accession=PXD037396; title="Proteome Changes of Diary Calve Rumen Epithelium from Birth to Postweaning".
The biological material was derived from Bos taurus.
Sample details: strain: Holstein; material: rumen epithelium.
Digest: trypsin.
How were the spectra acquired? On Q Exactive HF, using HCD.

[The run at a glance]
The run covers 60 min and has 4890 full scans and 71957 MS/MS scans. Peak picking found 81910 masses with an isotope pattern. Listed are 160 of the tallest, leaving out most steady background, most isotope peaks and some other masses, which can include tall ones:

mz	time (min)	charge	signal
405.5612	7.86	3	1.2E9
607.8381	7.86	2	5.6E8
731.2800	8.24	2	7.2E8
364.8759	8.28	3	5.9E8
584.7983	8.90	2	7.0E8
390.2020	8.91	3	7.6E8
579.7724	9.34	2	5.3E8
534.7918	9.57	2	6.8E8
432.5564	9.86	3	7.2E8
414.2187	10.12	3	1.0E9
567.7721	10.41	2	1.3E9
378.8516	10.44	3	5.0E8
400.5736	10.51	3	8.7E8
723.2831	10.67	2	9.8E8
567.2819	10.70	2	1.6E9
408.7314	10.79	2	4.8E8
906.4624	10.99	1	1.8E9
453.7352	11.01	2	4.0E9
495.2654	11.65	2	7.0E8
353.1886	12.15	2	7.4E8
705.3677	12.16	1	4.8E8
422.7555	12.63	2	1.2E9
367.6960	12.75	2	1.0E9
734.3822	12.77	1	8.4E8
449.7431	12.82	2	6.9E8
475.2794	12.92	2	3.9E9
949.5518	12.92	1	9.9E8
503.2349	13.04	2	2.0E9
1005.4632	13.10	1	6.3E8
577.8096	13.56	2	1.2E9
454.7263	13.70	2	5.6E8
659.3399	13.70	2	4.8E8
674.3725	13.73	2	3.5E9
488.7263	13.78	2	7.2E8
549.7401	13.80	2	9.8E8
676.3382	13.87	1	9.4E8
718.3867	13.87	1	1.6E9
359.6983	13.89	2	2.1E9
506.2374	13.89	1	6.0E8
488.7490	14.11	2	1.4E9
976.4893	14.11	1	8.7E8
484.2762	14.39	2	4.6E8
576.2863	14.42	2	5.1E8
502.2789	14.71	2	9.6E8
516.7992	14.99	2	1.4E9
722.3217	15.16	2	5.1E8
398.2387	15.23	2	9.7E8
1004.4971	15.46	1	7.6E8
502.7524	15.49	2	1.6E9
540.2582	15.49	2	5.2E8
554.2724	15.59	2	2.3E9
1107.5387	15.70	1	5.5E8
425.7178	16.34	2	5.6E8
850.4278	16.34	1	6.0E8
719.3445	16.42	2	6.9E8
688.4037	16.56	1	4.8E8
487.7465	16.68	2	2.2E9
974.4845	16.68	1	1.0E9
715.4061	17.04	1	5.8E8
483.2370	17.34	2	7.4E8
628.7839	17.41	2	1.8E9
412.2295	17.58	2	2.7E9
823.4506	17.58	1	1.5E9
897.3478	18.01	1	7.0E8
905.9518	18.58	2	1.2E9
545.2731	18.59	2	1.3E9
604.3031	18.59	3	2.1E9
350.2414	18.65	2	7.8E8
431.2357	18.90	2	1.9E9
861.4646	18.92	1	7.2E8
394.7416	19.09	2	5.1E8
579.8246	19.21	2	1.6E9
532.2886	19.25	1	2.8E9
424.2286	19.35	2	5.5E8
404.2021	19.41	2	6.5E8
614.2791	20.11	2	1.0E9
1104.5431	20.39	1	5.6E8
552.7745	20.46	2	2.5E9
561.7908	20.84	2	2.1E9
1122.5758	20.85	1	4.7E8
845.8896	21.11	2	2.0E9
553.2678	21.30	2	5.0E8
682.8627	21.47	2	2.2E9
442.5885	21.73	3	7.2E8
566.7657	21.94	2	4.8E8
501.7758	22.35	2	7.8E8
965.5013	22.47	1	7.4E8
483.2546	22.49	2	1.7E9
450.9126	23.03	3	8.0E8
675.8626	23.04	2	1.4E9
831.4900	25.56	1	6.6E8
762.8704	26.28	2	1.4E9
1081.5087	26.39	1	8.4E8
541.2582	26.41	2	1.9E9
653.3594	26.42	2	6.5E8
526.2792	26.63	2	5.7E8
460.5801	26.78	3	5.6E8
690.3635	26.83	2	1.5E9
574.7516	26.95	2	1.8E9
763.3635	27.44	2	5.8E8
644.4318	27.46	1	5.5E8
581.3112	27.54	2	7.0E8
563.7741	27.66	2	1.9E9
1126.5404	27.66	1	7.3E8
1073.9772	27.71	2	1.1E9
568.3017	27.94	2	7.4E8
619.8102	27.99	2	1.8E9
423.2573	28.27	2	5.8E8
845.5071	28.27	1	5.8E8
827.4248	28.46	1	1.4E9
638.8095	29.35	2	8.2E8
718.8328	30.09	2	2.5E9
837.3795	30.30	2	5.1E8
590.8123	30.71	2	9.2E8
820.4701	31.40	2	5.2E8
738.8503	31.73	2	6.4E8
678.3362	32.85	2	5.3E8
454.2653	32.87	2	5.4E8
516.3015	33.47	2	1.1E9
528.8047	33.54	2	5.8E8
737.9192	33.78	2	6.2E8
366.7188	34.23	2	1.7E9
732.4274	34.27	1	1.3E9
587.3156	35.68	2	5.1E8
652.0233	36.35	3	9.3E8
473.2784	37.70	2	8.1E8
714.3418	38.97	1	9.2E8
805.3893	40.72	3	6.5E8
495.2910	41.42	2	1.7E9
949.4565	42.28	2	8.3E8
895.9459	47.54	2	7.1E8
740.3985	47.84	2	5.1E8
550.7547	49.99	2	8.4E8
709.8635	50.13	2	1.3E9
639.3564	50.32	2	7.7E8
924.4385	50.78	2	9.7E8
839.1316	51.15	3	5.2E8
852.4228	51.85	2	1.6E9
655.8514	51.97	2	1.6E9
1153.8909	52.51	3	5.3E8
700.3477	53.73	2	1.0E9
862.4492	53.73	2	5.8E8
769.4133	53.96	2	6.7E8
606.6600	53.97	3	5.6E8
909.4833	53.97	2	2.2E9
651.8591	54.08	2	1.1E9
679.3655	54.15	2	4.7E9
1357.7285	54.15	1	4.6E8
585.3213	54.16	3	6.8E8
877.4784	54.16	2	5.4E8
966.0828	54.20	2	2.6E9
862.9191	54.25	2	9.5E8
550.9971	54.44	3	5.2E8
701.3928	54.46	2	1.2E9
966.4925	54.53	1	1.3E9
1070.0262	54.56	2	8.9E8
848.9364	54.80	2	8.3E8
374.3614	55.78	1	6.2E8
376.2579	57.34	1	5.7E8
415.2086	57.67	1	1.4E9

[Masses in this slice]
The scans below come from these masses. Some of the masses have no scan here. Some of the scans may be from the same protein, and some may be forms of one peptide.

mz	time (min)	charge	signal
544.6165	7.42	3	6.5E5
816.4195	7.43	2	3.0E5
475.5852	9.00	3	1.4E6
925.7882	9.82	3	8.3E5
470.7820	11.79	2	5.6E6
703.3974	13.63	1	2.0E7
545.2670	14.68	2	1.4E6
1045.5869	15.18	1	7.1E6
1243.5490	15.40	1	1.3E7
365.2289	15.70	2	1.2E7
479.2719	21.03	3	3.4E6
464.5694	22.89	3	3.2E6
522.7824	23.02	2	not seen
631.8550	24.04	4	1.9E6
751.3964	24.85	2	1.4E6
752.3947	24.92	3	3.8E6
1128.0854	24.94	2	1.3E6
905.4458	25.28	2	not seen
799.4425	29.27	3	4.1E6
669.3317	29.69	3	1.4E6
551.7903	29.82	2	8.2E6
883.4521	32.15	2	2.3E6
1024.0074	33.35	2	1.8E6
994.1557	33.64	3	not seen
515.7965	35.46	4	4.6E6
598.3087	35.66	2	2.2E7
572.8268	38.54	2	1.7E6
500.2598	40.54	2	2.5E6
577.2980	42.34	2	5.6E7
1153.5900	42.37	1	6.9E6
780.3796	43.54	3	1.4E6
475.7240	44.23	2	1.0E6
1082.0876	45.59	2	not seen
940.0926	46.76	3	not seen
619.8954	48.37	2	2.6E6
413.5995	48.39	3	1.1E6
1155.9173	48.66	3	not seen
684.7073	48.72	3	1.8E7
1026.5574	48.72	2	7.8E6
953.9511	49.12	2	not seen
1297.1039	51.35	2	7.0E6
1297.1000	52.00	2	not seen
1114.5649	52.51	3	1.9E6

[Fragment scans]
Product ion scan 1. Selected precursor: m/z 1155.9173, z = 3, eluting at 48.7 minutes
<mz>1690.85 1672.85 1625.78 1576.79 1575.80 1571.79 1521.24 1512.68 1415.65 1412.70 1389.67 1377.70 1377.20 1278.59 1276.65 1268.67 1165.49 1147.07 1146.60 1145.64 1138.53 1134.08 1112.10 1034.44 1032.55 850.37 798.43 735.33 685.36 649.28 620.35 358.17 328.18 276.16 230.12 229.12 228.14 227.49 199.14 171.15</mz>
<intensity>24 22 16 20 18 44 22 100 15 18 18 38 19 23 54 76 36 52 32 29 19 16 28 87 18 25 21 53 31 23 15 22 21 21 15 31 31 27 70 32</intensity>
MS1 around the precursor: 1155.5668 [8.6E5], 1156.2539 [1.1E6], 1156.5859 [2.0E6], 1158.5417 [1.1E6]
What each peak is: 649.28 [y(6)] | 1571.79 [y(14)] | 1672.85 [y(15) +T] | 1112.10 [y(21)(2+)] | 1268.67 [y(24)(2+) +PSE] | 1377.20 [y(26)(2+) +GC[Carbamidomethyl]] | 1412.70 [y(27)(2+) +A] | 199.14 [b(2) +VV] | 1575.80 [y(30)-H2O(2+)] | 1625.78 [y(31)-NH3(2+)] | 171.15 [a(2)] | 1377.70 [y(26)(2+)+i]
Putative peptide: VVVQTDAGC[Carbamidomethyl]PSEPVVAALTPVKDQEILGENDSK 90%
Protein: Crystallin beta-gamma domain containing 1 (CRYBG1, A0A3Q1MCW7)

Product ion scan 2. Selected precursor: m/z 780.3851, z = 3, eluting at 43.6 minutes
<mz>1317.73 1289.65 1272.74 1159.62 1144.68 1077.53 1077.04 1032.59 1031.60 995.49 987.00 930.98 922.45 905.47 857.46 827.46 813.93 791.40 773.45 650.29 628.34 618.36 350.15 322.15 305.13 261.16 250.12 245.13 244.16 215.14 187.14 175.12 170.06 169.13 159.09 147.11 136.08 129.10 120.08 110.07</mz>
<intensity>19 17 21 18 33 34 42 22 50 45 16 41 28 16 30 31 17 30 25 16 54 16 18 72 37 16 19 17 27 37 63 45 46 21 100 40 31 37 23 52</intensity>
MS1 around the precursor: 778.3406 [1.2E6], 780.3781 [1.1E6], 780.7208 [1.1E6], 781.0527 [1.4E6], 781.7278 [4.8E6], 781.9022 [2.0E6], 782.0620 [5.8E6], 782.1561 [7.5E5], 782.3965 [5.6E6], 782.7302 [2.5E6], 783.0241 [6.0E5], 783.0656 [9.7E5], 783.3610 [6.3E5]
What each peak is: 147.11 [y(1) +K] | 261.16 [y(4)(2+) +FVQ] | 618.36 [y(5) +P] | 1031.60 [y(9)] | 1144.68 [y(10) +I] | 1272.74 [y(11) +Q] | 813.93 [y(14)(2+) +GC[Carbamidomethyl]H] | 930.98 [y(16)(2+) +FS] | 995.49 [y(17)(2+) +E] | 1077.04 [y(18)(2+) +Y] | 350.15 [b(2) +WY] | 129.10 [y(1)-H2O] | 987.00 [y(17)-NH3(2+)] | 322.15 [a(2)] | 110.07 [imm H] | 120.08 [imm F] | 136.08 [imm Y] | 159.09 [imm W]
Putative peptide: WYEFSGC[Carbamidomethyl]HQIGSLRPFVQK 99%
Protein: Crystallin beta-gamma domain containing 1 (CRYBG1, A0A3Q1MCW7)

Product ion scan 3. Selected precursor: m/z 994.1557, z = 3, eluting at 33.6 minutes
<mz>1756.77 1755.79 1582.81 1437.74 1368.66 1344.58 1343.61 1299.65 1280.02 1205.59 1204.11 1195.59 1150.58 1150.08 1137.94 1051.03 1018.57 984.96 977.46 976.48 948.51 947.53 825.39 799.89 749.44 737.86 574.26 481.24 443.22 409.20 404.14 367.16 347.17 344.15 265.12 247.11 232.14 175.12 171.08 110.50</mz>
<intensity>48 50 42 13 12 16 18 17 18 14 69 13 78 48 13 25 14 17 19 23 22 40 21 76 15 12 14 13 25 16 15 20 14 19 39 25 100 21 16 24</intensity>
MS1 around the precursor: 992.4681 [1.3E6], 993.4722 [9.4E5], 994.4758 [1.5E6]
What each peak is: 1582.81 [y(14)] | 1204.11 [y(22)(2+)] | 344.15 [b(4)] | 443.22 [b(5) +V] | 574.26 [b(6) +M] | 1368.66 [y(12)-H2O] | 1195.59 [y(22)-NH3(2+)]
Putative peptide: SGAQVMPPESEATLPVQAQSEDNEKPLK 60%
Protein: Crystallin beta-gamma domain containing 1 (CRYBG1, A0A3Q1MCW7), if the peptide is right

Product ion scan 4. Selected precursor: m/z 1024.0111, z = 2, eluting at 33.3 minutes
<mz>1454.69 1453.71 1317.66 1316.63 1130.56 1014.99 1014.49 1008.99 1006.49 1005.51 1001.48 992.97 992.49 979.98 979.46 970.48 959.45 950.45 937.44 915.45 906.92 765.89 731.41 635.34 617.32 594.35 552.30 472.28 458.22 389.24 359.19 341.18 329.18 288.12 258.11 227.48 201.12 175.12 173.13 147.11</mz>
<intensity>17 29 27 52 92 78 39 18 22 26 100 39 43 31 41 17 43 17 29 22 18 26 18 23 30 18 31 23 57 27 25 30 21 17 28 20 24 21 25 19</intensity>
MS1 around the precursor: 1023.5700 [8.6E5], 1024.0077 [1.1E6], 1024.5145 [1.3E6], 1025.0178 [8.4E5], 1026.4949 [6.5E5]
What each peak is: 175.12 [y(1) +R] | 1130.56 [y(10)] | 1316.63 [y(11) +W] | 1453.71 [y(12) +H] | 594.35 [b(5)] | 731.41 [b(6) +H]
Putative peptide: LIMVHHWPATVC[Carbamidomethyl]QEVAR 90%
Protein: RNASET2 protein (RNASET2, Q0III8)

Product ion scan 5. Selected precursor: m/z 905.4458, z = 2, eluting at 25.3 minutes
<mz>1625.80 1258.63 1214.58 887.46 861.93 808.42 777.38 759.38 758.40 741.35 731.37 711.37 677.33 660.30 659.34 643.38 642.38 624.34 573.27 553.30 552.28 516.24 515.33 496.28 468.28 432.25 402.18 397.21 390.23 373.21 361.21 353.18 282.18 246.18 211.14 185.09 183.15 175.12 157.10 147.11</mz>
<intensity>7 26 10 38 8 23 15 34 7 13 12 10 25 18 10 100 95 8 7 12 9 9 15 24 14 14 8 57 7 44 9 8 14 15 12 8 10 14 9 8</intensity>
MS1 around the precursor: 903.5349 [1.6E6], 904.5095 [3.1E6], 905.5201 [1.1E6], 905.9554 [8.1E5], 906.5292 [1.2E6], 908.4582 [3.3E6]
What each peak is: no assignments
Putative peptide: no confident match

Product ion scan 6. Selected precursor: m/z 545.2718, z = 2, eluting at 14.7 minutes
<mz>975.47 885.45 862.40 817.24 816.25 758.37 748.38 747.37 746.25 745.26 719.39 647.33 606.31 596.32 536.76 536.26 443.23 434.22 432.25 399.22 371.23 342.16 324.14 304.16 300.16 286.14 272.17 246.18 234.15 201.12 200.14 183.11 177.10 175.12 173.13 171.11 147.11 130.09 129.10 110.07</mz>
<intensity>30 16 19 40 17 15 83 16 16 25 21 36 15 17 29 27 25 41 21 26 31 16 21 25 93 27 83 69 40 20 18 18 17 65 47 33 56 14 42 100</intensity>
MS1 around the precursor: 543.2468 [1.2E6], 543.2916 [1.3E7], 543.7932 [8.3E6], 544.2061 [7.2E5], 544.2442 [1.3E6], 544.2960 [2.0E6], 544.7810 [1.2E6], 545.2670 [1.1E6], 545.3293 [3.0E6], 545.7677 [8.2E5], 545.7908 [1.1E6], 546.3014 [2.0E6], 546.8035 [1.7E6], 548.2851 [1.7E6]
What each peak is: 175.12 [y(1) +R] | 304.16 [y(2) +E] | 647.33 [y(5) +TLE] | 748.38 [y(6) +T] | 885.45 [y(7) +H] | 443.23 [y(7)(2+)] | 342.16 [b(3) +GFH] | 434.22 [y(7)-H2O(2+)] | 324.14 [b(3)-H2O] | 177.10 [a(2)] | 536.26 [precursor-H2O(2+)] | 536.76 [precursor-NH3(2+)] | 110.07 [imm H]
Putative peptide: GFHTTLEER 85%

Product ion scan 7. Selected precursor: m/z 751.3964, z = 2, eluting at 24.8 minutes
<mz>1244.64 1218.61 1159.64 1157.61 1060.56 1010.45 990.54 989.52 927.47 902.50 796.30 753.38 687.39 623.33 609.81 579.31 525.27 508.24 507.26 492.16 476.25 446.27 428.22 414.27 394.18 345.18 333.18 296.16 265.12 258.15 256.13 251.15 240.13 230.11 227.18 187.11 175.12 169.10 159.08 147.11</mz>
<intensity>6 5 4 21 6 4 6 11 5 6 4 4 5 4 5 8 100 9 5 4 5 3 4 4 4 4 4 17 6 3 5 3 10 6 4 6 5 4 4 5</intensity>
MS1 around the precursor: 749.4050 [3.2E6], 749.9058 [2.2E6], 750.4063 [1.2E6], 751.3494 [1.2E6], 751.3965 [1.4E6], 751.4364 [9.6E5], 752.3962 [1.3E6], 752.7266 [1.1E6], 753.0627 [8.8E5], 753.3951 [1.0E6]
What each peak is: 147.11 [y(1) +K] | 333.18 [y(3) +GE] | 446.27 [y(4) +L] | 687.39 [y(6) +LQ] | 902.50 [y(8) +SQ] | 989.52 [y(9) +S] | 1060.56 [y(10) +A] | 1157.61 [y(11) +P] | 579.31 [y(11)(2+)] | 1244.64 [y(12) +S] | 159.08 [b(2) +AS] | 258.15 [b(3) +V] | 345.18 [b(4) +S] | 240.13 [b(3)-H2O] | 256.13 [internal-SPA] | 428.22 [internal-QLGE]
Putative peptide: ASVSPASSQLQLGEK 99%
Protein: Protein 4.1 (EPB41, A0A3Q1LTG0)

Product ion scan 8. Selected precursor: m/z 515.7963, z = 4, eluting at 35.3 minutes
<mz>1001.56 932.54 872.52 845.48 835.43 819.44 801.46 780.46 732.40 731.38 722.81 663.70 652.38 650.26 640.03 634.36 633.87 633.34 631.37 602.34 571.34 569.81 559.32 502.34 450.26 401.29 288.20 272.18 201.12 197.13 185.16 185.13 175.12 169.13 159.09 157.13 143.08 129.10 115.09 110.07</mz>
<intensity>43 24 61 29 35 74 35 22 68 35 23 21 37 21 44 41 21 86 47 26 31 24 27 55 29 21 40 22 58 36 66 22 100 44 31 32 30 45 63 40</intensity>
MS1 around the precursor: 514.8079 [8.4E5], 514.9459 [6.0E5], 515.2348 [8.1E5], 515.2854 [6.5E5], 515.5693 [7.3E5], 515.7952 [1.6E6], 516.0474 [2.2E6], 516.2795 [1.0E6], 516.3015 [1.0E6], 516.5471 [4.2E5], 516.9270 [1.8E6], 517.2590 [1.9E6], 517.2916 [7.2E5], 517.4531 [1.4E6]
What each peak is: 175.12 [y(1) +R] | 288.20 [y(2) +L] | 401.29 [y(3) +L] | 502.34 [y(4) +T] | 631.37 [y(5) +E] | 872.52 [y(8) +GAL] | 1001.56 [y(9) +E] | 569.81 [y(10)(2+) +H] | 633.87 [y(11)(2+) +K] | 602.34 [y(16)(3+)] | 640.03 [y(17)(3+) +L] | 663.70 [y(18)(3+) +A] | 143.08 [b(2) +AA] | 115.09 [a(2)] | 110.07 [imm H]
Putative peptide: AALGRPLDKHEGALETLLR 99%
Protein: Programmed cell death 6-interacting protein (PDCD6IP, E1BKM4)

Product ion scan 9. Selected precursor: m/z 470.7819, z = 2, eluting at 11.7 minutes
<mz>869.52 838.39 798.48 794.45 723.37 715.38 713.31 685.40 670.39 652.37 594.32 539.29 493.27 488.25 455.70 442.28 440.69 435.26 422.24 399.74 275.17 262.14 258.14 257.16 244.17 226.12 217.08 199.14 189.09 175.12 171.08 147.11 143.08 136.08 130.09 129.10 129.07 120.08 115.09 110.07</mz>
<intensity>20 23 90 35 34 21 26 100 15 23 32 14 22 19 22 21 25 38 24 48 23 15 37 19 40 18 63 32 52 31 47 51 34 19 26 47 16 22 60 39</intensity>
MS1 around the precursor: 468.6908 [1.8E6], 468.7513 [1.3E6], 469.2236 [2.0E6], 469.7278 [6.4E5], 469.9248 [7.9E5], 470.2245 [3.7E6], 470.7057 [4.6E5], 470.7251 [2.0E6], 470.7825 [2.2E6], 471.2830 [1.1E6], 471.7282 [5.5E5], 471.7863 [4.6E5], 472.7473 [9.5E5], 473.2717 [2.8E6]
What each peak is: 147.11 [y(1) +K] | 262.14 [y(2) +D] | 685.40 [y(6)] | 798.48 [y(7) +L] | 399.74 [y(7)(2+)] | 869.52 [y(8) +A] | 435.26 [y(8)(2+)] | 143.08 [b(2) +AA] | 794.45 [b(8)] | 129.10 [y(1)-H2O] | 130.09 [y(1)-NH3] | 115.09 [a(2)]
Putative peptide: AALGRPLDK 98%
Protein: Programmed cell death 6-interacting protein (PDCD6IP, E1BKM4)
Looks chimeric with: TDETAFQK (2+, m/z 470.23): 217.08 [b(2)] | 275.17 [y(2)] | 422.24 [y(3)] | 493.27 [y(4)] | 594.32 [y(5)] | 723.37 [y(6)] | 838.39 [y(7)]

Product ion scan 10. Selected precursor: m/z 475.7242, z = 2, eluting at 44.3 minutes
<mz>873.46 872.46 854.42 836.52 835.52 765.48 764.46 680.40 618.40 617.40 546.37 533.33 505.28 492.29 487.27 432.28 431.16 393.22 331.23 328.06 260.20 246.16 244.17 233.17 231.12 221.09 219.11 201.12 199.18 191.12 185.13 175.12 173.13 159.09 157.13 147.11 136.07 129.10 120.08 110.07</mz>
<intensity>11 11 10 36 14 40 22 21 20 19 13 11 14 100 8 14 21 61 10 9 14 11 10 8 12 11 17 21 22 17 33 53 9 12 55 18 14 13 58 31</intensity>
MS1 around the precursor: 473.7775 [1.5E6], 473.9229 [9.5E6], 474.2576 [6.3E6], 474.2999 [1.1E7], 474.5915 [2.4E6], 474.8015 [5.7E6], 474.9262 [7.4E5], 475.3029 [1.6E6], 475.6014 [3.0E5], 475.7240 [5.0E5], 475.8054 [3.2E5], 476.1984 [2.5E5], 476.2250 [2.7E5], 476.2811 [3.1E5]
What each peak is: 175.12 [y(1) +R] | 246.16 [y(2) +A] | 393.22 [y(3) +F] | 492.29 [y(4) +V] | 328.06 [b(3)-H2O] | 120.08 [imm F]
Putative peptide: C[Pyro-carbamidomethyl]SDIVFAR 60%
Protein: Programmed cell death 6-interacting protein (PDCD6IP, E1BKM4), if the peptide is right

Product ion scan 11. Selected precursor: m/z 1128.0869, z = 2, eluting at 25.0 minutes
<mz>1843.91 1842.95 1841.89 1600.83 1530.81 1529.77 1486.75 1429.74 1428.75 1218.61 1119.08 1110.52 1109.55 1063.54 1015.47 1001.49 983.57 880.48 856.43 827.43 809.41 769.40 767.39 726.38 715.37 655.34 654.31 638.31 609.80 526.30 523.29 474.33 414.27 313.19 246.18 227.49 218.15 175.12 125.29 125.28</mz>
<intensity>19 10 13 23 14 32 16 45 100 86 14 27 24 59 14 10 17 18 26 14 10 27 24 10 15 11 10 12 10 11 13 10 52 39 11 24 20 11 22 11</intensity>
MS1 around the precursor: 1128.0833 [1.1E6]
What each peak is: 218.15 [y(2) +AK] | 414.27 [y(4) +PV] | 769.40 [y(7) +PEE] | 856.43 [y(8) +S] | 1218.61 [y(11) +PHQ] | 609.80 [y(11)(2+)] | 1428.75 [y(13) +PL] | 1529.77 [y(14) +T] | 1600.83 [y(15) +A] | 1843.91 [y(17) +NE] | 313.19 [b(3) +LAQ] | 526.30 [b(5) +VN] | 655.34 [b(6) +E] | 726.38 [b(7) +A] | 827.43 [b(8) +T] | 1486.75 [b(14)] | 1841.89 [b(17) +PEE] | 638.31 [b(6)-NH3] | 809.41 [b(8)-H2O] | 1119.08 [precursor-H2O(2+)]
Putative peptide: LAQVNEATPLPHQSPEEPVAK 99%
Protein: MYB binding protein 1a (MYBBP1A, E1BKX3)

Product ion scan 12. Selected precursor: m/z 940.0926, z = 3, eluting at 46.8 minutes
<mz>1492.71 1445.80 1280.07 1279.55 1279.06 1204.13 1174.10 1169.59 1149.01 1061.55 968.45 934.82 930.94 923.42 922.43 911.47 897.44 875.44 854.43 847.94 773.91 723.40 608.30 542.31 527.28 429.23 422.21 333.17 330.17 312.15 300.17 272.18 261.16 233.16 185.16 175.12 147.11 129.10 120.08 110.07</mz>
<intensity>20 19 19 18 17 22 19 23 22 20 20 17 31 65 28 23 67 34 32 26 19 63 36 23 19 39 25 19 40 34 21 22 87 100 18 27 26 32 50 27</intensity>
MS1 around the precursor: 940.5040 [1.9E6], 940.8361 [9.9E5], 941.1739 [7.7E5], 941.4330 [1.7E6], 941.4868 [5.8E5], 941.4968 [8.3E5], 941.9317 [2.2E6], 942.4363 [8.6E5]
What each peak is: 147.11 [y(1) +K] | 422.21 [y(4) +GSM] | 608.30 [y(6) +SV] | 1492.71 [y(14)] | 1279.06 [y(24)(2+)] | 261.16 [b(2) +FI] | 1149.01 [b(21)(2+)] | 129.10 [y(1)-H2O] | 968.45 [y(18)-NH3(2+)] | 233.16 [a(2)] | 110.07 [imm H] | 120.08 [imm F]
Putative peptide: FIMEGGETEETTGDEHLSFVSVGSMK selected as M+1 60%
Protein: Crystallin beta-gamma domain containing 1 (CRYBG1, A0A3Q1MCW7), if the peptide is right

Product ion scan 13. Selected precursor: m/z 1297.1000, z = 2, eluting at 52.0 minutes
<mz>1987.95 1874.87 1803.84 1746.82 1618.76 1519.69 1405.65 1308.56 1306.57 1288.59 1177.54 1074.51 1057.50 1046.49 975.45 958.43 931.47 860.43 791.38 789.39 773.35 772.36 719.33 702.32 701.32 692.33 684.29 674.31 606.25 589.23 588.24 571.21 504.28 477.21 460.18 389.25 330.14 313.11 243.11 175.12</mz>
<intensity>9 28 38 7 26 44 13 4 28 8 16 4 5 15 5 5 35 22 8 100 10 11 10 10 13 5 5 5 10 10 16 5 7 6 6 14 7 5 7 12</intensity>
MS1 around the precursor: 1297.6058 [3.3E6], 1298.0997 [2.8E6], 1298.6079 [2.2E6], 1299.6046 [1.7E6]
What each peak is: no assignments
Putative peptide: unassigned

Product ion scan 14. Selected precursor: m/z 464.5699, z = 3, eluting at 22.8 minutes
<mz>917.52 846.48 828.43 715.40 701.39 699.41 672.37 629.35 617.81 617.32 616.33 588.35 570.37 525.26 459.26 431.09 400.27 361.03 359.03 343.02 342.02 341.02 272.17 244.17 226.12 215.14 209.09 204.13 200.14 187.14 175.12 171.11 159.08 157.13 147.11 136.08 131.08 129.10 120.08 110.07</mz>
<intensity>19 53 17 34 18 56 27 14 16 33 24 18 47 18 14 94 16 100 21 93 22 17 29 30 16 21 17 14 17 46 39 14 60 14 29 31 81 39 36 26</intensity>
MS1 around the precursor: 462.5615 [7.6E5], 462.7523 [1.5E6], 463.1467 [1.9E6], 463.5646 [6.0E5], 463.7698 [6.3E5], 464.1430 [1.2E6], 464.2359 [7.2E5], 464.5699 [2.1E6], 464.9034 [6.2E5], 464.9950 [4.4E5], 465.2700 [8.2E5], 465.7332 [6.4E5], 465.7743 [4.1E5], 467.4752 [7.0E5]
What each peak is: 175.12 [y(1) +R] | 272.17 [y(2) +P] | 400.27 [y(3) +K] | 570.37 [y(5) +GL] | 699.41 [y(6) +E] | 846.48 [y(7) +F] | 917.52 [y(8) +A] | 459.26 [y(8)(2+)] | 159.08 [b(2) +SA] | 131.08 [a(2)] | 120.08 [imm F]
Putative peptide: SAGGSDAFEGLKPR 99%
Protein: Crystallin beta-gamma domain containing 1 (CRYBG1, A0A3Q1MCW7)

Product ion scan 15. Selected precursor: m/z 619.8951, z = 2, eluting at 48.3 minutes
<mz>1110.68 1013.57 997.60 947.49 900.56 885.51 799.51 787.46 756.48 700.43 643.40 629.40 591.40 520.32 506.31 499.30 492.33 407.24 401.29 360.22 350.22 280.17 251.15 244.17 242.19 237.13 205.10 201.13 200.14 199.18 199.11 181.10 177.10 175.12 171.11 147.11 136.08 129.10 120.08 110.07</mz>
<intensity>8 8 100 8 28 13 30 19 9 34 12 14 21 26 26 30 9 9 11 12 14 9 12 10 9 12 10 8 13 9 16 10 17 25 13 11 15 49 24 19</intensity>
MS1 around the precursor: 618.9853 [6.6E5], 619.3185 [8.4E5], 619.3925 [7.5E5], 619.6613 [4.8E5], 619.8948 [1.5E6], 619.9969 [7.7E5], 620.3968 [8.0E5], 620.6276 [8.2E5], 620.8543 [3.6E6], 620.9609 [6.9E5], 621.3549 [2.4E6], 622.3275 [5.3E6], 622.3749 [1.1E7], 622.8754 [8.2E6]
What each peak is: 175.12 [y(1) +R] | 401.29 [y(3) +LL] | 629.40 [y(5) +LD] | 700.43 [y(6) +A] | 799.51 [y(7) +V] | 900.56 [y(8) +T] | 997.60 [y(9) +P] | 499.30 [y(9)(2+)] | 1110.68 [y(10) +L] | 242.19 [b(2) +KL]
Putative peptide: KLPTVALDLLR 99%
Protein: MYB binding protein 1a (MYBBP1A, E1BKX3)

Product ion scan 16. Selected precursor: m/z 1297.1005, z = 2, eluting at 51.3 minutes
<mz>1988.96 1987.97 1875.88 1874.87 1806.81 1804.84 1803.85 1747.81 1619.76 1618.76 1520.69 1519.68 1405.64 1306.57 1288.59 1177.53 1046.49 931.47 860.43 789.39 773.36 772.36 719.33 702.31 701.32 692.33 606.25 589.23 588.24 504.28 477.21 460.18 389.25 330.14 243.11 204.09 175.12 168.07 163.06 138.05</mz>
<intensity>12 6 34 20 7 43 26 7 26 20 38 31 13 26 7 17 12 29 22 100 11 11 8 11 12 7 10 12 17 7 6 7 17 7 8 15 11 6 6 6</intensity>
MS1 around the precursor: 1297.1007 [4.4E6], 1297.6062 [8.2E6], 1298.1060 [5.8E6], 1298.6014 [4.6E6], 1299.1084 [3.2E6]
What each peak is: no assignments
Putative peptide: none found

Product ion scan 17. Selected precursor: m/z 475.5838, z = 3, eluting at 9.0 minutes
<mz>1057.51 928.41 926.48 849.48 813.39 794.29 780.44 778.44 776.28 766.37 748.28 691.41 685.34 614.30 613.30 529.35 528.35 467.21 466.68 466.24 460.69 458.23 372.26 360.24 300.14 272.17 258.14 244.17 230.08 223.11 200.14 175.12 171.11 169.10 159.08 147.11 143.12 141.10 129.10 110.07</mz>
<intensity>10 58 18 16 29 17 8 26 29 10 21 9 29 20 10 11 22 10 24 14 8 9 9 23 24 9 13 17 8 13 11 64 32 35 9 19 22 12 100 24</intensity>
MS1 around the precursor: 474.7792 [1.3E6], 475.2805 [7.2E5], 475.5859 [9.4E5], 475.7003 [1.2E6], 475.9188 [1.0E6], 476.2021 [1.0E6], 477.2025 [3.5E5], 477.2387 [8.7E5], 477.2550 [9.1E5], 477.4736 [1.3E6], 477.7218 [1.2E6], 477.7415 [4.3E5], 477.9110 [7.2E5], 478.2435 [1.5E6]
What each peak is: 175.12 [y(1) +R] | 614.30 [y(5)] | 685.34 [y(6) +A] | 813.39 [y(7) +Q] | 926.48 [y(8) +L] | 1057.51 [y(9) +M] | 613.30 [y(11)(2+) +PA] | 200.14 [b(2) +AK] | 300.14 [internal-PAM] | 110.07 [imm H]
Putative peptide: AKPAMLQASSHQR 99%
Protein: a variant or close relative of ATP-citrate synthase (ACLY, Q32PF2)
Looks chimeric with: VASYGVKPK (2+, m/z 474.78): 147.11 [y(1)] | 171.11 [b(2)] | 244.17 [y(2)] | 258.14 [b(3)] | 372.26 [y(3)] | 691.41 [y(6)] | 778.44 [y(7)] | 849.48 [y(8)]

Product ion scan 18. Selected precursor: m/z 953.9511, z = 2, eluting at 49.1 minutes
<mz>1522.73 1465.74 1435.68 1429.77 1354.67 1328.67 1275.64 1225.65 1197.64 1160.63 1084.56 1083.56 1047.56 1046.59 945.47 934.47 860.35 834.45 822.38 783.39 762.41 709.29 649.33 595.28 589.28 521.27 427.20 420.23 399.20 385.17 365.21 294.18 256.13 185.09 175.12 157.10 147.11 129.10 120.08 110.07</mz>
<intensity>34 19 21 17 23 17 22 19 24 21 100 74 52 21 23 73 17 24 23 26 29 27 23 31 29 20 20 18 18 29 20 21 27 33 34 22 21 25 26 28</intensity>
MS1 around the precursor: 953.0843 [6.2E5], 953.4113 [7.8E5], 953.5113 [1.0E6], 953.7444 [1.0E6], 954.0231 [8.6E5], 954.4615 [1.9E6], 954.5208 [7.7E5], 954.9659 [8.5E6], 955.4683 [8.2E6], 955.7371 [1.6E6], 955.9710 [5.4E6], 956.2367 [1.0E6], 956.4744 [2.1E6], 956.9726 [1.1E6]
What each peak is: 147.11 [y(1) +K] | 420.23 [y(3) +C[Carbamidomethyl]I] | 521.27 [y(4) +T] | 649.33 [y(5) +Q] | 762.41 [y(6) +I] | 934.47 [y(8) +GD] | 1047.56 [y(9) +L] | 1160.63 [y(10) +L] | 1275.64 [y(11) +D] | 1435.68 [y(12) +C[Carbamidomethyl]] | 1522.73 [y(13) +S] | 185.09 [b(2) +SP] | 256.13 [b(3) +A] | 385.17 [b(4) +E] | 860.35 [b(8)] | 129.10 [y(1)-H2O] | 157.10 [a(2)]
Putative peptide: SPAESC[Carbamidomethyl]DLLGDIQTC[Carbamidomethyl]IK 99%
Protein: MYB binding protein 1a (MYBBP1A, E1BKX3)

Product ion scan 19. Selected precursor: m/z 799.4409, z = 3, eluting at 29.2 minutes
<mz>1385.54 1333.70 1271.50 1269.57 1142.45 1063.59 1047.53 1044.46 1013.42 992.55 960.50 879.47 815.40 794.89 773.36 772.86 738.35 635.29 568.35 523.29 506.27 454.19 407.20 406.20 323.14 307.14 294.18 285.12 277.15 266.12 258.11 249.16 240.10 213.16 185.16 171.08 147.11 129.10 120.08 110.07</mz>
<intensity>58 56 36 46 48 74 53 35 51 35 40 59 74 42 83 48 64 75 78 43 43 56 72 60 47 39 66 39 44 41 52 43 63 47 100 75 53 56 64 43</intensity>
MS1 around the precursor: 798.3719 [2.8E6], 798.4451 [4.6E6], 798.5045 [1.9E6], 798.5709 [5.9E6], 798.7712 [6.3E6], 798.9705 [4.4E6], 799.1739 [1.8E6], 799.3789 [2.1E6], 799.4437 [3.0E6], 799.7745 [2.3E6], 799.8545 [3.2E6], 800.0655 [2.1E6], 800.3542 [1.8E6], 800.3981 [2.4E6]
What each peak is: 147.11 [y(1) +K] | 568.35 [y(6)] | 1333.70 [y(15)] | 277.15 [b(5)(2+)] | 879.47 [b(9)] | 992.55 [b(10) +I] | 1063.59 [b(11) +A] | 129.10 [y(1)-H2O] | 523.29 [b(11)-H2O(2+)] | 240.10 [internal-AEG-H2O] | 258.11 [internal-AEG]
Putative peptide: TPRPTSAPAIAPSPAAEGGVPGAPVK 60%
Protein: Protein 4.1 (EPB41, A0A3Q1LTG0), if the peptide is right

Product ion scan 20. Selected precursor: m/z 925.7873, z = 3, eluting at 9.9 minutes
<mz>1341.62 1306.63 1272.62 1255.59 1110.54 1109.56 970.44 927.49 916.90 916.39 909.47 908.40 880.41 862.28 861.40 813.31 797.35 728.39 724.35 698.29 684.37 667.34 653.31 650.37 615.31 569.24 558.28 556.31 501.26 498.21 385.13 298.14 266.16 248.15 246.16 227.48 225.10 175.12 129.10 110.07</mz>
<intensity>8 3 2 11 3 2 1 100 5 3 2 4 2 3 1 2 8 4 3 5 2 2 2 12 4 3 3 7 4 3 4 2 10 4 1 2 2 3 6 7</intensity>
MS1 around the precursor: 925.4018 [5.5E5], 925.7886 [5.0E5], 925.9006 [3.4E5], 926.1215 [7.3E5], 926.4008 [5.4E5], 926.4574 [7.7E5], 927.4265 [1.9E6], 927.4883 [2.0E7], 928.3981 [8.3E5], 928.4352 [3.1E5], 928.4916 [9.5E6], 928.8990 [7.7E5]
What each peak is: 556.31 [y(6)] | 684.37 [y(7) +Q] | 1341.62 [y(14)] | 1255.59 [y(26)(2+)] | 266.16 [b(2) +HK] | 1306.63 [b(13)] | 1110.54 [b(22)(2+)] | 129.10 [y(1)-H2O] | 667.34 [y(7)-NH3] | 248.15 [b(2)-H2O] | 298.14 [internal-PEA] | 110.07 [imm H]
Putative peptide: HKPEATTQEAAAAKPEATSGDQPPSAGK 60%
Protein: MYB binding protein 1a (MYBBP1A, E1BKX3), if the peptide is right

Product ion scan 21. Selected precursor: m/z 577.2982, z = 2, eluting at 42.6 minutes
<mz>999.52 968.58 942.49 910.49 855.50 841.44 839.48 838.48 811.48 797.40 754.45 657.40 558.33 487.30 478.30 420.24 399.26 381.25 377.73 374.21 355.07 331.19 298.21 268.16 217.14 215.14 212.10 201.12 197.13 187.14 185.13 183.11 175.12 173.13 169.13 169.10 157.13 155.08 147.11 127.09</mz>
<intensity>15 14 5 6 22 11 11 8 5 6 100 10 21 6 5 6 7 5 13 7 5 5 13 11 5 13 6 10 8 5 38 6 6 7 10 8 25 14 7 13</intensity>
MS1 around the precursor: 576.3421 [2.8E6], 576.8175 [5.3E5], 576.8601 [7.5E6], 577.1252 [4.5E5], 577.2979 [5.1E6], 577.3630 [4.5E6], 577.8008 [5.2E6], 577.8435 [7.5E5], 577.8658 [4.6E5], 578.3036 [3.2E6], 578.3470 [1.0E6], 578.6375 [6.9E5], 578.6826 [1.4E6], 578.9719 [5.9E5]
What each peak is: 147.11 [y(1) +K] | 478.30 [y(4) +FAL] | 841.44 [y(7) +SFE] | 942.49 [y(8) +T] | 999.52 [y(9) +G] | 155.08 [b(2) +GP] | 212.10 [b(3) +G] | 127.09 [a(2)]
Putative peptide: GPGTSFEFALK 99%
Protein: Parkinson disease protein 7 homolog (PARK7, Q5E946)

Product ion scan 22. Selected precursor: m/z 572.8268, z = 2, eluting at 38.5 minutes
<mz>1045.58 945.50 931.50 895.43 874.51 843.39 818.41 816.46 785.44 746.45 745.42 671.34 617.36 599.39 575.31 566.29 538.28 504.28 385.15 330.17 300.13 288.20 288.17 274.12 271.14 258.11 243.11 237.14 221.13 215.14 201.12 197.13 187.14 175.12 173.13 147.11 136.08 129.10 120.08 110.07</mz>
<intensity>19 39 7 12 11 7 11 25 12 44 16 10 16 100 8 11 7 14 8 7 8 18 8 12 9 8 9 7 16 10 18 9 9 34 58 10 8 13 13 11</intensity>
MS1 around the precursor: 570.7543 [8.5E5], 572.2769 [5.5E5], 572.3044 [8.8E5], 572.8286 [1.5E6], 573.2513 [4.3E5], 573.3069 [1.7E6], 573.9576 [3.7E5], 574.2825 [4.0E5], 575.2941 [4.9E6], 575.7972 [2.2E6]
What each peak is: 175.12 [y(1) +R] | 288.20 [y(2) +I] | 599.39 [y(5) +PTL] | 746.45 [y(6) +F] | 874.51 [y(7) +Q] | 1045.58 [y(9) +GN] | 271.14 [b(3) +VGN] | 129.10 [a(2)] | 300.13 [internal-GNQ] | 120.08 [imm F]
Putative peptide: VGNQFPTLIR 99%
Protein: Protein 4.1 (EPB41, A0A3Q1LTG0)

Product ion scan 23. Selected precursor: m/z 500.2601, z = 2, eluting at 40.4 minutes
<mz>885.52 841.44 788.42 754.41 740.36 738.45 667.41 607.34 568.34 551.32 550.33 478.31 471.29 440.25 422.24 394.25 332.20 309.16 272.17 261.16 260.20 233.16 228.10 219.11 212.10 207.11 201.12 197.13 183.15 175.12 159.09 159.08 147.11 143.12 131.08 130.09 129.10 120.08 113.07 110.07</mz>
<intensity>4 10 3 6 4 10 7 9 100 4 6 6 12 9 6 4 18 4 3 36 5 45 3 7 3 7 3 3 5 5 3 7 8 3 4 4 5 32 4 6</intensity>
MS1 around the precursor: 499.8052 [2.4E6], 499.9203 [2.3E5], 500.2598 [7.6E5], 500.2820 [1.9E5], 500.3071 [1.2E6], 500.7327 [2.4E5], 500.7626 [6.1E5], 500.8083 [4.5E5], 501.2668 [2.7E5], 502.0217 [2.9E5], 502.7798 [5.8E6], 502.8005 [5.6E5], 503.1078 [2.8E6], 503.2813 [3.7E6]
Against scan 21, this peptide measures about 154.08 Da lighter. The peaks in common include scan 21's y(1), y(4) and y(7).
What each peak is: 147.11 [y(1) +K] | 260.20 [y(2) +L] | 478.31 [y(4) +FA] | 607.34 [y(5) +E] | 754.41 [y(6) +F] | 841.44 [y(7) +S] | 159.08 [b(2) +GT] | 129.10 [y(1)-H2O] | 130.09 [y(1)-NH3] | 228.10 [b(3)-H2O] | 131.08 [a(2)] | 332.20 [internal-FAL] | 120.08 [imm F]
Putative peptide: GTSFEFALK 99%
Protein: Parkinson disease protein 7 homolog (PARK7, Q5E946)

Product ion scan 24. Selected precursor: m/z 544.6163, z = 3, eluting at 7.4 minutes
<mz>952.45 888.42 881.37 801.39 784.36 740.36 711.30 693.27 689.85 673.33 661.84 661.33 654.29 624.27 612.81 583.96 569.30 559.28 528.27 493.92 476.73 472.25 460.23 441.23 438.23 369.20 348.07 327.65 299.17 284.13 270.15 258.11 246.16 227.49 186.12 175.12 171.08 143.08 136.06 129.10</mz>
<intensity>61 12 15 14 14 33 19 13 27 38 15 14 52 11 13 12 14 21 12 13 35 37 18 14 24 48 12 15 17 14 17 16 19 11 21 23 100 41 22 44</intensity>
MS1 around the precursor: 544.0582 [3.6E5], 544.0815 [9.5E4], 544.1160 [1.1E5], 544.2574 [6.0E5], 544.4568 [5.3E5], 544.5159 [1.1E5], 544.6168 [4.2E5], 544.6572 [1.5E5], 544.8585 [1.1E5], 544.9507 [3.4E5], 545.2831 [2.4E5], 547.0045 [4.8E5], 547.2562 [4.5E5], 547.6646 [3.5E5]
What each peak is: 175.12 [y(1) +R] | 246.16 [y(2) +A] | 472.25 [y(4) +PE] | 559.28 [y(5) +S] | 673.33 [y(6) +N] | 801.39 [y(7) +Q] | 888.42 [y(8) +S] | 129.10 [b(2)(2+) +KK] | 784.36 [y(7)-NH3] | 528.27 [b(10)-H2O(2+)]
Putative peptide: KKDTAVTSQNSPEAR 99%
Protein: Transcription elongation factor A protein 1 (TCEA1, Q29RL9)

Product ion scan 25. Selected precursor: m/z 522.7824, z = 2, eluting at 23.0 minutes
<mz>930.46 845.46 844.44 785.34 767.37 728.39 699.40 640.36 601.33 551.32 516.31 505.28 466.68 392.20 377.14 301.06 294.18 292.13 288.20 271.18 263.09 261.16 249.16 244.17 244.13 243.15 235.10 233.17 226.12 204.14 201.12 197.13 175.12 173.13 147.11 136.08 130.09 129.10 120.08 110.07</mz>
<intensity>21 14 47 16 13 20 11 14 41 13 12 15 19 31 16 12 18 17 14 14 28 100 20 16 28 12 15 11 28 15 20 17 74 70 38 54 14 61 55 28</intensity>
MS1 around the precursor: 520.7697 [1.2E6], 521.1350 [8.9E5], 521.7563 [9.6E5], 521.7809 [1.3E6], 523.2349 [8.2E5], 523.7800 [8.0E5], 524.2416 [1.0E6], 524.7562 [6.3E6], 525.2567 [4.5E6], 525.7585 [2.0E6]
What each peak is: 175.12 [y(1) +R] | 288.20 [y(2) +I] | 640.36 [y(5) +NTH] | 844.44 [y(7) +GF] | 201.12 [b(2) +SL] | 271.18 [y(2)-NH3] | 173.13 [a(2)] | 110.07 [imm H] | 120.08 [imm F]
Putative peptide: SLGFNTHIR 98%
Protein: Crystallin beta-gamma domain containing 1 (CRYBG1, A0A3Q1MCW7)

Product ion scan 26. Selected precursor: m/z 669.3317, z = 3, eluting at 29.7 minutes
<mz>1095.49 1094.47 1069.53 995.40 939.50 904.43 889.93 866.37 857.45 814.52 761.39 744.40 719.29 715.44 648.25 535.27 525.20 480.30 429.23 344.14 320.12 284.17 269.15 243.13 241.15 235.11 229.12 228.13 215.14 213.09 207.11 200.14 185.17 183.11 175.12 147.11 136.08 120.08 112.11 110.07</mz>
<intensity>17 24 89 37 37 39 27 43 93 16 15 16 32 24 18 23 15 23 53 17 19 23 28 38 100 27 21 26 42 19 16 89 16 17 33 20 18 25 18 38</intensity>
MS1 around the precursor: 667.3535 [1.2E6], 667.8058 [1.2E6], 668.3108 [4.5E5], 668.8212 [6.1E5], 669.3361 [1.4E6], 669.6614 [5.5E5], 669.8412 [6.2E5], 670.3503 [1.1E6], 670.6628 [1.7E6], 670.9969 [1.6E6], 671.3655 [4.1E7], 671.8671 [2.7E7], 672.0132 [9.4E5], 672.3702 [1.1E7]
What each peak is: 147.11 [y(1) +K] | 284.17 [y(2) +H] | 480.30 [y(4) +PV] | 939.50 [y(8)] | 889.93 [y(16)(2+)] | 228.13 [b(2) +NL] | 200.14 [a(2)] | 110.07 [imm H] | 120.08 [imm F]
Putative peptide: NLDSLGSEHNPFSQPVHK 90%
Protein: Crystallin beta-gamma domain containing 1 (CRYBG1, A0A3Q1MCW7)

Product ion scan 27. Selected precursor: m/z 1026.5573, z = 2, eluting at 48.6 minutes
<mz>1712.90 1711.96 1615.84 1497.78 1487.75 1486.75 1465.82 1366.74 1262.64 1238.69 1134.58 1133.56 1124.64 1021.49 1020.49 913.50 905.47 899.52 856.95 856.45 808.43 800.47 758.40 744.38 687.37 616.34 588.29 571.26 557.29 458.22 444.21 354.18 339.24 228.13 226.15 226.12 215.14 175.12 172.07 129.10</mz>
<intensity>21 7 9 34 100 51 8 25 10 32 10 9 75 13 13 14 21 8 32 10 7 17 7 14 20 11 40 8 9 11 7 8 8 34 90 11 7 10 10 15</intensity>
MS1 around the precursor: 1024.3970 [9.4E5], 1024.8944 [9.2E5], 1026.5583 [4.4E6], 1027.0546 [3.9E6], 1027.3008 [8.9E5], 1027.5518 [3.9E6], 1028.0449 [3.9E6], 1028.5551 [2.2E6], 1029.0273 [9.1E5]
What each peak is: 175.12 [y(1) +R] | 588.29 [y(5)] | 758.40 [y(7) +AV] | 905.47 [y(8) +F] | 1020.49 [y(9) +D] | 1486.75 [y(13)] | 856.45 [y(15)(2+) +PK] | 228.13 [b(2) +LN] | 571.26 [y(5)-NH3] | 339.24 [internal-LPK] | 354.18 [internal-PQQ] | 1021.49 [y(9)+i]
Putative peptide: LNLPKPQQIDFAVPANMR 99%
Protein: Persulfide dioxygenase ETHE1, mitochondrial (ETHE1, Q3T094)
Looks chimeric with: LTDQVMQNPQVLAALQER (2+, m/z 1027.54): 215.14 [b(2)] | 458.22 [b(4)] | 557.29 [b(5)] | 616.34 [y(5)] | 800.47 [y(7)] | 1124.64 [y(10)] | 1238.69 [y(11)] | 1366.74 [y(12)] | 1497.78 [y(13)]

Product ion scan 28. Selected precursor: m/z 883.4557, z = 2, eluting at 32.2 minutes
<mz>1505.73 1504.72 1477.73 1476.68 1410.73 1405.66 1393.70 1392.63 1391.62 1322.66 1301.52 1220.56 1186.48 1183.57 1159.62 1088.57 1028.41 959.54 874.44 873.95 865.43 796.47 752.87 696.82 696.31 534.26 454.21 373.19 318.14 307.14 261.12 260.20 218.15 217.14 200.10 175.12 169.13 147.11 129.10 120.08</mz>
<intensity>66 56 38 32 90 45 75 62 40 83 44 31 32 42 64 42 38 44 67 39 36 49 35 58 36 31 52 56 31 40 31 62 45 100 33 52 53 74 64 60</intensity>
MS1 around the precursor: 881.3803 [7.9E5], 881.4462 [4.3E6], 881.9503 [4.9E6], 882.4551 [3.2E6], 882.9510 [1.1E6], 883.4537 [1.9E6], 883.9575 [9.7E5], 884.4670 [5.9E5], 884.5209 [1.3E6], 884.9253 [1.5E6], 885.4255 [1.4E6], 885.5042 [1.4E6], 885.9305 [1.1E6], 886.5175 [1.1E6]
What each peak is: 147.11 [y(1) +K] | 218.15 [y(2) +A] | 796.47 [y(7)] | 959.54 [y(8) +Y] | 1088.57 [y(9) +E] | 1159.62 [y(10) +A] | 1322.66 [y(11) +Y] | 1393.70 [y(12) +A] | 373.19 [b(3) +IMQ] | 129.10 [y(1)-H2O] | 1504.72 [y(13)-NH3] | 752.87 [y(13)-NH3(2+)] | 217.14 [a(2)] | 874.44 [precursor-H2O(2+)]
Putative peptide: IMQAYAEYHQSILAK 99%
Protein: Programmed cell death 6-interacting protein (PDCD6IP, E1BKM4)

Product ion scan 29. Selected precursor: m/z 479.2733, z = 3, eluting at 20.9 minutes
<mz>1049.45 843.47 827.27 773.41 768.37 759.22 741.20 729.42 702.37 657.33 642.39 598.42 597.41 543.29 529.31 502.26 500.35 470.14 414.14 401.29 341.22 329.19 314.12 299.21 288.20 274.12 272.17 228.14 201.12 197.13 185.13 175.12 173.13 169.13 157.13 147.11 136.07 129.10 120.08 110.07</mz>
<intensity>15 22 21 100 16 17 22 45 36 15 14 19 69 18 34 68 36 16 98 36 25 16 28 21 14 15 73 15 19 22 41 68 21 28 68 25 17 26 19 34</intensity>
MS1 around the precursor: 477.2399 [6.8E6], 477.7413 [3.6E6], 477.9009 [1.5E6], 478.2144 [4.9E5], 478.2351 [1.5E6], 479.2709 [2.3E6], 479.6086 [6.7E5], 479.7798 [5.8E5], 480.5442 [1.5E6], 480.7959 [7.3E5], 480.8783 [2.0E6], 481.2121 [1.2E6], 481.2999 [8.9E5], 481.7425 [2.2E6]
What each peak is: 175.12 [y(1) +R] | 288.20 [y(2) +L] | 401.29 [y(3) +L] | 500.35 [y(4) +V] | 597.41 [y(5) +P] | 299.21 [y(5)(2+)] | 201.12 [b(2) +LS] | 768.37 [b(8)] | 173.13 [a(2)] | 110.07 [imm H]
Putative peptide: LSQHTGSGAPVLLR 99%
Protein: Persulfide dioxygenase ETHE1, mitochondrial (ETHE1, Q3T094)

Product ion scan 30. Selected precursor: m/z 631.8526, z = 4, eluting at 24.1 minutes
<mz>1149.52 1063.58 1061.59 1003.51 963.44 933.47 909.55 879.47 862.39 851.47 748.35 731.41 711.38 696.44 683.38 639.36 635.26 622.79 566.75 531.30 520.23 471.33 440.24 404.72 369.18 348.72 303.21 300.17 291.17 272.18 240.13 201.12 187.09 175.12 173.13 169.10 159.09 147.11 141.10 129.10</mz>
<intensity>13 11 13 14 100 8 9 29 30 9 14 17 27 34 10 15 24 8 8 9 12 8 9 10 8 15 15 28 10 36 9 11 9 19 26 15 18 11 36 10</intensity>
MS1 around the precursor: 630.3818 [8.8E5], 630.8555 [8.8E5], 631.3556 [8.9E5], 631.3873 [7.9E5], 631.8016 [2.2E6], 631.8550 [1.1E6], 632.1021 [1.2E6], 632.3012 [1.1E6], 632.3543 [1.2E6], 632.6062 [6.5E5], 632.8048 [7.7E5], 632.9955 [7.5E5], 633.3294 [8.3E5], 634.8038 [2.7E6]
What each peak is: 147.11 [y(1) +K] | 471.33 [y(4) +PVK] | 696.44 [y(7) +PGA] | 348.72 [y(7)(2+)] | 909.55 [y(10) +GGV] | 639.36 [y(14)(2+)] | 731.41 [y(16)(2+) +PS] | 711.38 [b(7)] | 404.72 [b(8)(2+) +P] | 879.47 [b(9) +A] | 440.24 [b(9)(2+)] | 1063.58 [b(11) +IA] | 129.10 [y(1)-H2O] | 683.38 [a(7)] | 851.47 [a(9)] | 240.13 [internal-APA] | 369.18 [internal-PAAE]
Putative peptide: TPRPTSAPAIAPSPAAEGGVPGAPVKK 90%
Protein: Protein 4.1 (EPB41, A0A3Q1LTG0)
Looks chimeric with: IWTNIDNDGSK (2+, m/z 631.80): 291.17 [y(3)] | 300.17 [b(2)] | 520.23 [y(5)] | 635.26 [y(6)] | 748.35 [y(7)] | 862.39 [y(8)] | 963.44 [y(9)] | 1149.52 [y(10)]

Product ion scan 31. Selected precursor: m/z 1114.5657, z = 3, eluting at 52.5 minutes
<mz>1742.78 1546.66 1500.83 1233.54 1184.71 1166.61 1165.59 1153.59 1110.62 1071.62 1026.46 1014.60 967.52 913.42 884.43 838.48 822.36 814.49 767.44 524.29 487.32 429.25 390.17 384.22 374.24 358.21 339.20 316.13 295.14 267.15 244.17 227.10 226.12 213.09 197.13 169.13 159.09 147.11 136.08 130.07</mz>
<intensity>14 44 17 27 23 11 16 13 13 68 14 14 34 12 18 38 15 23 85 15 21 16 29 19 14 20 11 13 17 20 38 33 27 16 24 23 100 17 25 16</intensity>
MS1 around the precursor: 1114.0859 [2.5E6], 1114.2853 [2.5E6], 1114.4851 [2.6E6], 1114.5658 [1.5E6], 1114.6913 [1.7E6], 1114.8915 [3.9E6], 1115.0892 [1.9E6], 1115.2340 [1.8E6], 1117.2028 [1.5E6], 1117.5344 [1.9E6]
What each peak is: 147.11 [y(1) +K] | 374.24 [y(3) +QV] | 487.32 [y(4) +I] | 244.17 [y(4)(2+)] | 814.49 [y(7) +NNV] | 1014.60 [y(9) +TV] | 1071.62 [y(10) +G] | 1184.71 [y(11) +L] | 1500.83 [y(14) +TSQ] | 295.14 [b(2) +FF] | 1233.54 [b(10)] | 1546.66 [b(13) +PSE] | 822.36 [b(14)(2+) +P] | 1742.78 [b(15) +V] | 267.15 [a(2)] | 169.13 [internal-PV-CO] | 197.13 [internal-PV] | 213.09 [internal-DP] | 227.10 [internal-EP] | 159.09 [imm W]
Putative peptide: FFVDGQWTHDPSEPVVTSQLGTVNNVIQVK 90%
Protein: 5'-AMP-activated protein kinase subunit beta-1 (PRKAB1, Q5BIS9)

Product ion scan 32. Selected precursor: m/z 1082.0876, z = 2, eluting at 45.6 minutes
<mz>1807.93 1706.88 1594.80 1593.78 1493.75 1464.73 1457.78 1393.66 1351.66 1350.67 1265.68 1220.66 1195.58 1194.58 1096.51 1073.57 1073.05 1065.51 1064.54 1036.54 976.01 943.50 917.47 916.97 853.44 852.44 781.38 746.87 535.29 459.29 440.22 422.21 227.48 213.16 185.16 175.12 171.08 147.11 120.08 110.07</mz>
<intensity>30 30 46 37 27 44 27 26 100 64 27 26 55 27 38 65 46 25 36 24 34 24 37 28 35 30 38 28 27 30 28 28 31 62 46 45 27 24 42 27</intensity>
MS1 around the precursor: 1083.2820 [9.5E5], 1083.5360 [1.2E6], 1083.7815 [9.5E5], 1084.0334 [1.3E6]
What each peak is: 147.11 [y(1) +K] | 459.29 [y(4) +QAI] | 1265.68 [y(11)] | 976.01 [y(18)(2+)] | 213.16 [b(2) +IV] | 1393.66 [b(13)] | 746.87 [b(14)(2+) +V] | 916.97 [b(17)(2+) +LVQ] | 185.16 [a(2)] | 1073.57 [precursor-NH3(2+)] | 110.07 [imm H] | 917.47 [b(17)(2+)+i]
Putative peptide: IVITGDADIDHDQVLVQAIK 90%
Protein: Protein 4.1 (EPB41, A0A3Q1LTG0)

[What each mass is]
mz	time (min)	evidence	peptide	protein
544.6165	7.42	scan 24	KKDTAVTSQNSPEAR	TCEA1
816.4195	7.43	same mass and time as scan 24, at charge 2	KKDTAVTSQNSPEAR	TCEA1
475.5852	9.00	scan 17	AKPAMLQASSHQR	a variant or close relative of ACLY
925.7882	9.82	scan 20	HKPEATTQEAAAAKPEATSGDQPPSAGK (uncertain)	MYBBP1A, if the peptide is right
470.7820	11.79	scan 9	AALGRPLDK	PDCD6IP
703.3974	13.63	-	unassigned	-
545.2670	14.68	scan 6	GFHTTLEER	-
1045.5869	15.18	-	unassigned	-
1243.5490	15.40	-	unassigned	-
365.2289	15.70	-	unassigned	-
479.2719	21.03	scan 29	LSQHTGSGAPVLLR	ETHE1
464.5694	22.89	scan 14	SAGGSDAFEGLKPR	CRYBG1
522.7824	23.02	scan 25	SLGFNTHIR	CRYBG1
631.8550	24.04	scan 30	TPRPTSAPAIAPSPAAEGGVPGAPVKK	EPB41
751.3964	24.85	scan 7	ASVSPASSQLQLGEK	EPB41
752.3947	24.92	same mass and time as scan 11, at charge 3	LAQVNEATPLPHQSPEEPVAK	MYBBP1A
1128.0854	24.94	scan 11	LAQVNEATPLPHQSPEEPVAK	MYBBP1A
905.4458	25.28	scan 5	unassigned	-
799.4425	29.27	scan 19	TPRPTSAPAIAPSPAAEGGVPGAPVK (uncertain)	EPB41, if the peptide is right
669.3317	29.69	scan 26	NLDSLGSEHNPFSQPVHK	CRYBG1
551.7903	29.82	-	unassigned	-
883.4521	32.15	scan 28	IMQAYAEYHQSILAK	PDCD6IP
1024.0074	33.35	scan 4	LIMVHHWPATVC[Carbamidomethyl]QEVAR	RNASET2
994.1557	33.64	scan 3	SGAQVMPPESEATLPVQAQSEDNEKPLK (uncertain)	CRYBG1, if the peptide is right
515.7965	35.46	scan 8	AALGRPLDKHEGALETLLR	PDCD6IP
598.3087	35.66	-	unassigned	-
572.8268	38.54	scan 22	VGNQFPTLIR	EPB41
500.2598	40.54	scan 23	GTSFEFALK	PARK7
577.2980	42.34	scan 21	GPGTSFEFALK	PARK7
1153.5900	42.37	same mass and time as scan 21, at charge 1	GPGTSFEFALK	PARK7
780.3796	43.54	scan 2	WYEFSGC[Carbamidomethyl]HQIGSLRPFVQK	CRYBG1
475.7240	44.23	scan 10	C[Pyro-carbamidomethyl]SDIVFAR (uncertain)	PDCD6IP, if the peptide is right
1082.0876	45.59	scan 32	IVITGDADIDHDQVLVQAIK	EPB41
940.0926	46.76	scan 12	FIMEGGETEETTGDEHLSFVSVGSMK selected as M+1 (uncertain)	CRYBG1, if the peptide is right
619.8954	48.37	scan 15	KLPTVALDLLR	MYBBP1A
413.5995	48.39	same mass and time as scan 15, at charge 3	KLPTVALDLLR	MYBBP1A
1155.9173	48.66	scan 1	VVVQTDAGC[Carbamidomethyl]PSEPVVAALTPVKDQEILGENDSK	CRYBG1
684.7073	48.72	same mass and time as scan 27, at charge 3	LNLPKPQQIDFAVPANMR	ETHE1
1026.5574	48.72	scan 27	LNLPKPQQIDFAVPANMR	ETHE1
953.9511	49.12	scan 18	SPAESC[Carbamidomethyl]DLLGDIQTC[Carbamidomethyl]IK	MYBBP1A
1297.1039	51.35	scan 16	unassigned	-
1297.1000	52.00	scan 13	unassigned	-
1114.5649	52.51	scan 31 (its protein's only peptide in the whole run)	FFVDGQWTHDPSEPVVTSQLGTVNNVIQVK	PRKAB1 (rests on one peptide)

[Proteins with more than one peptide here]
- Scans 1, 2, 14, 25 and 26: 5 peptides of Crystallin beta-gamma domain containing 1 (CRYBG1, A0A3Q1MCW7). These scans cover residues 607-620, 652-669, 766-798, 1925-1933 and 1965-1983 of its 2118 residues. Scans 3 and 12 may belong here too.
- Scans 7, 22, 30 and 32: 4 peptides of Protein 4.1 (EPB41, A0A3Q1LTG0). These scans cover residues 556-582, 788-802, 829-838 and 933-952 of its 977 residues. Scan 19 may belong here too.
- Scans 8, 9 and 28: 3 peptides of Programmed cell death 6-interacting protein (PDCD6IP, E1BKM4). These scans cover residues 52-70 and 256-270 of its 880 residues. Scan 10 may belong here too.
- Scans 11, 15 and 18: 3 peptides of MYB binding protein 1a (MYBBP1A, E1BKX3). These scans cover residues 267-277, 613-629 and 1281-1301 of its 1353 residues. Scan 20 may belong here too.
- Scans 21 and 23: 2 peptides of Parkinson disease protein 7 homolog (PARK7, Q5E946). These scans cover residues 157-167 of its 189 residues.
- Scans 27 and 29: 2 peptides of Persulfide dioxygenase ETHE1, mitochondrial (ETHE1, Q3T094). These scans cover residues 13-26 and 229-246 of its 254 residues.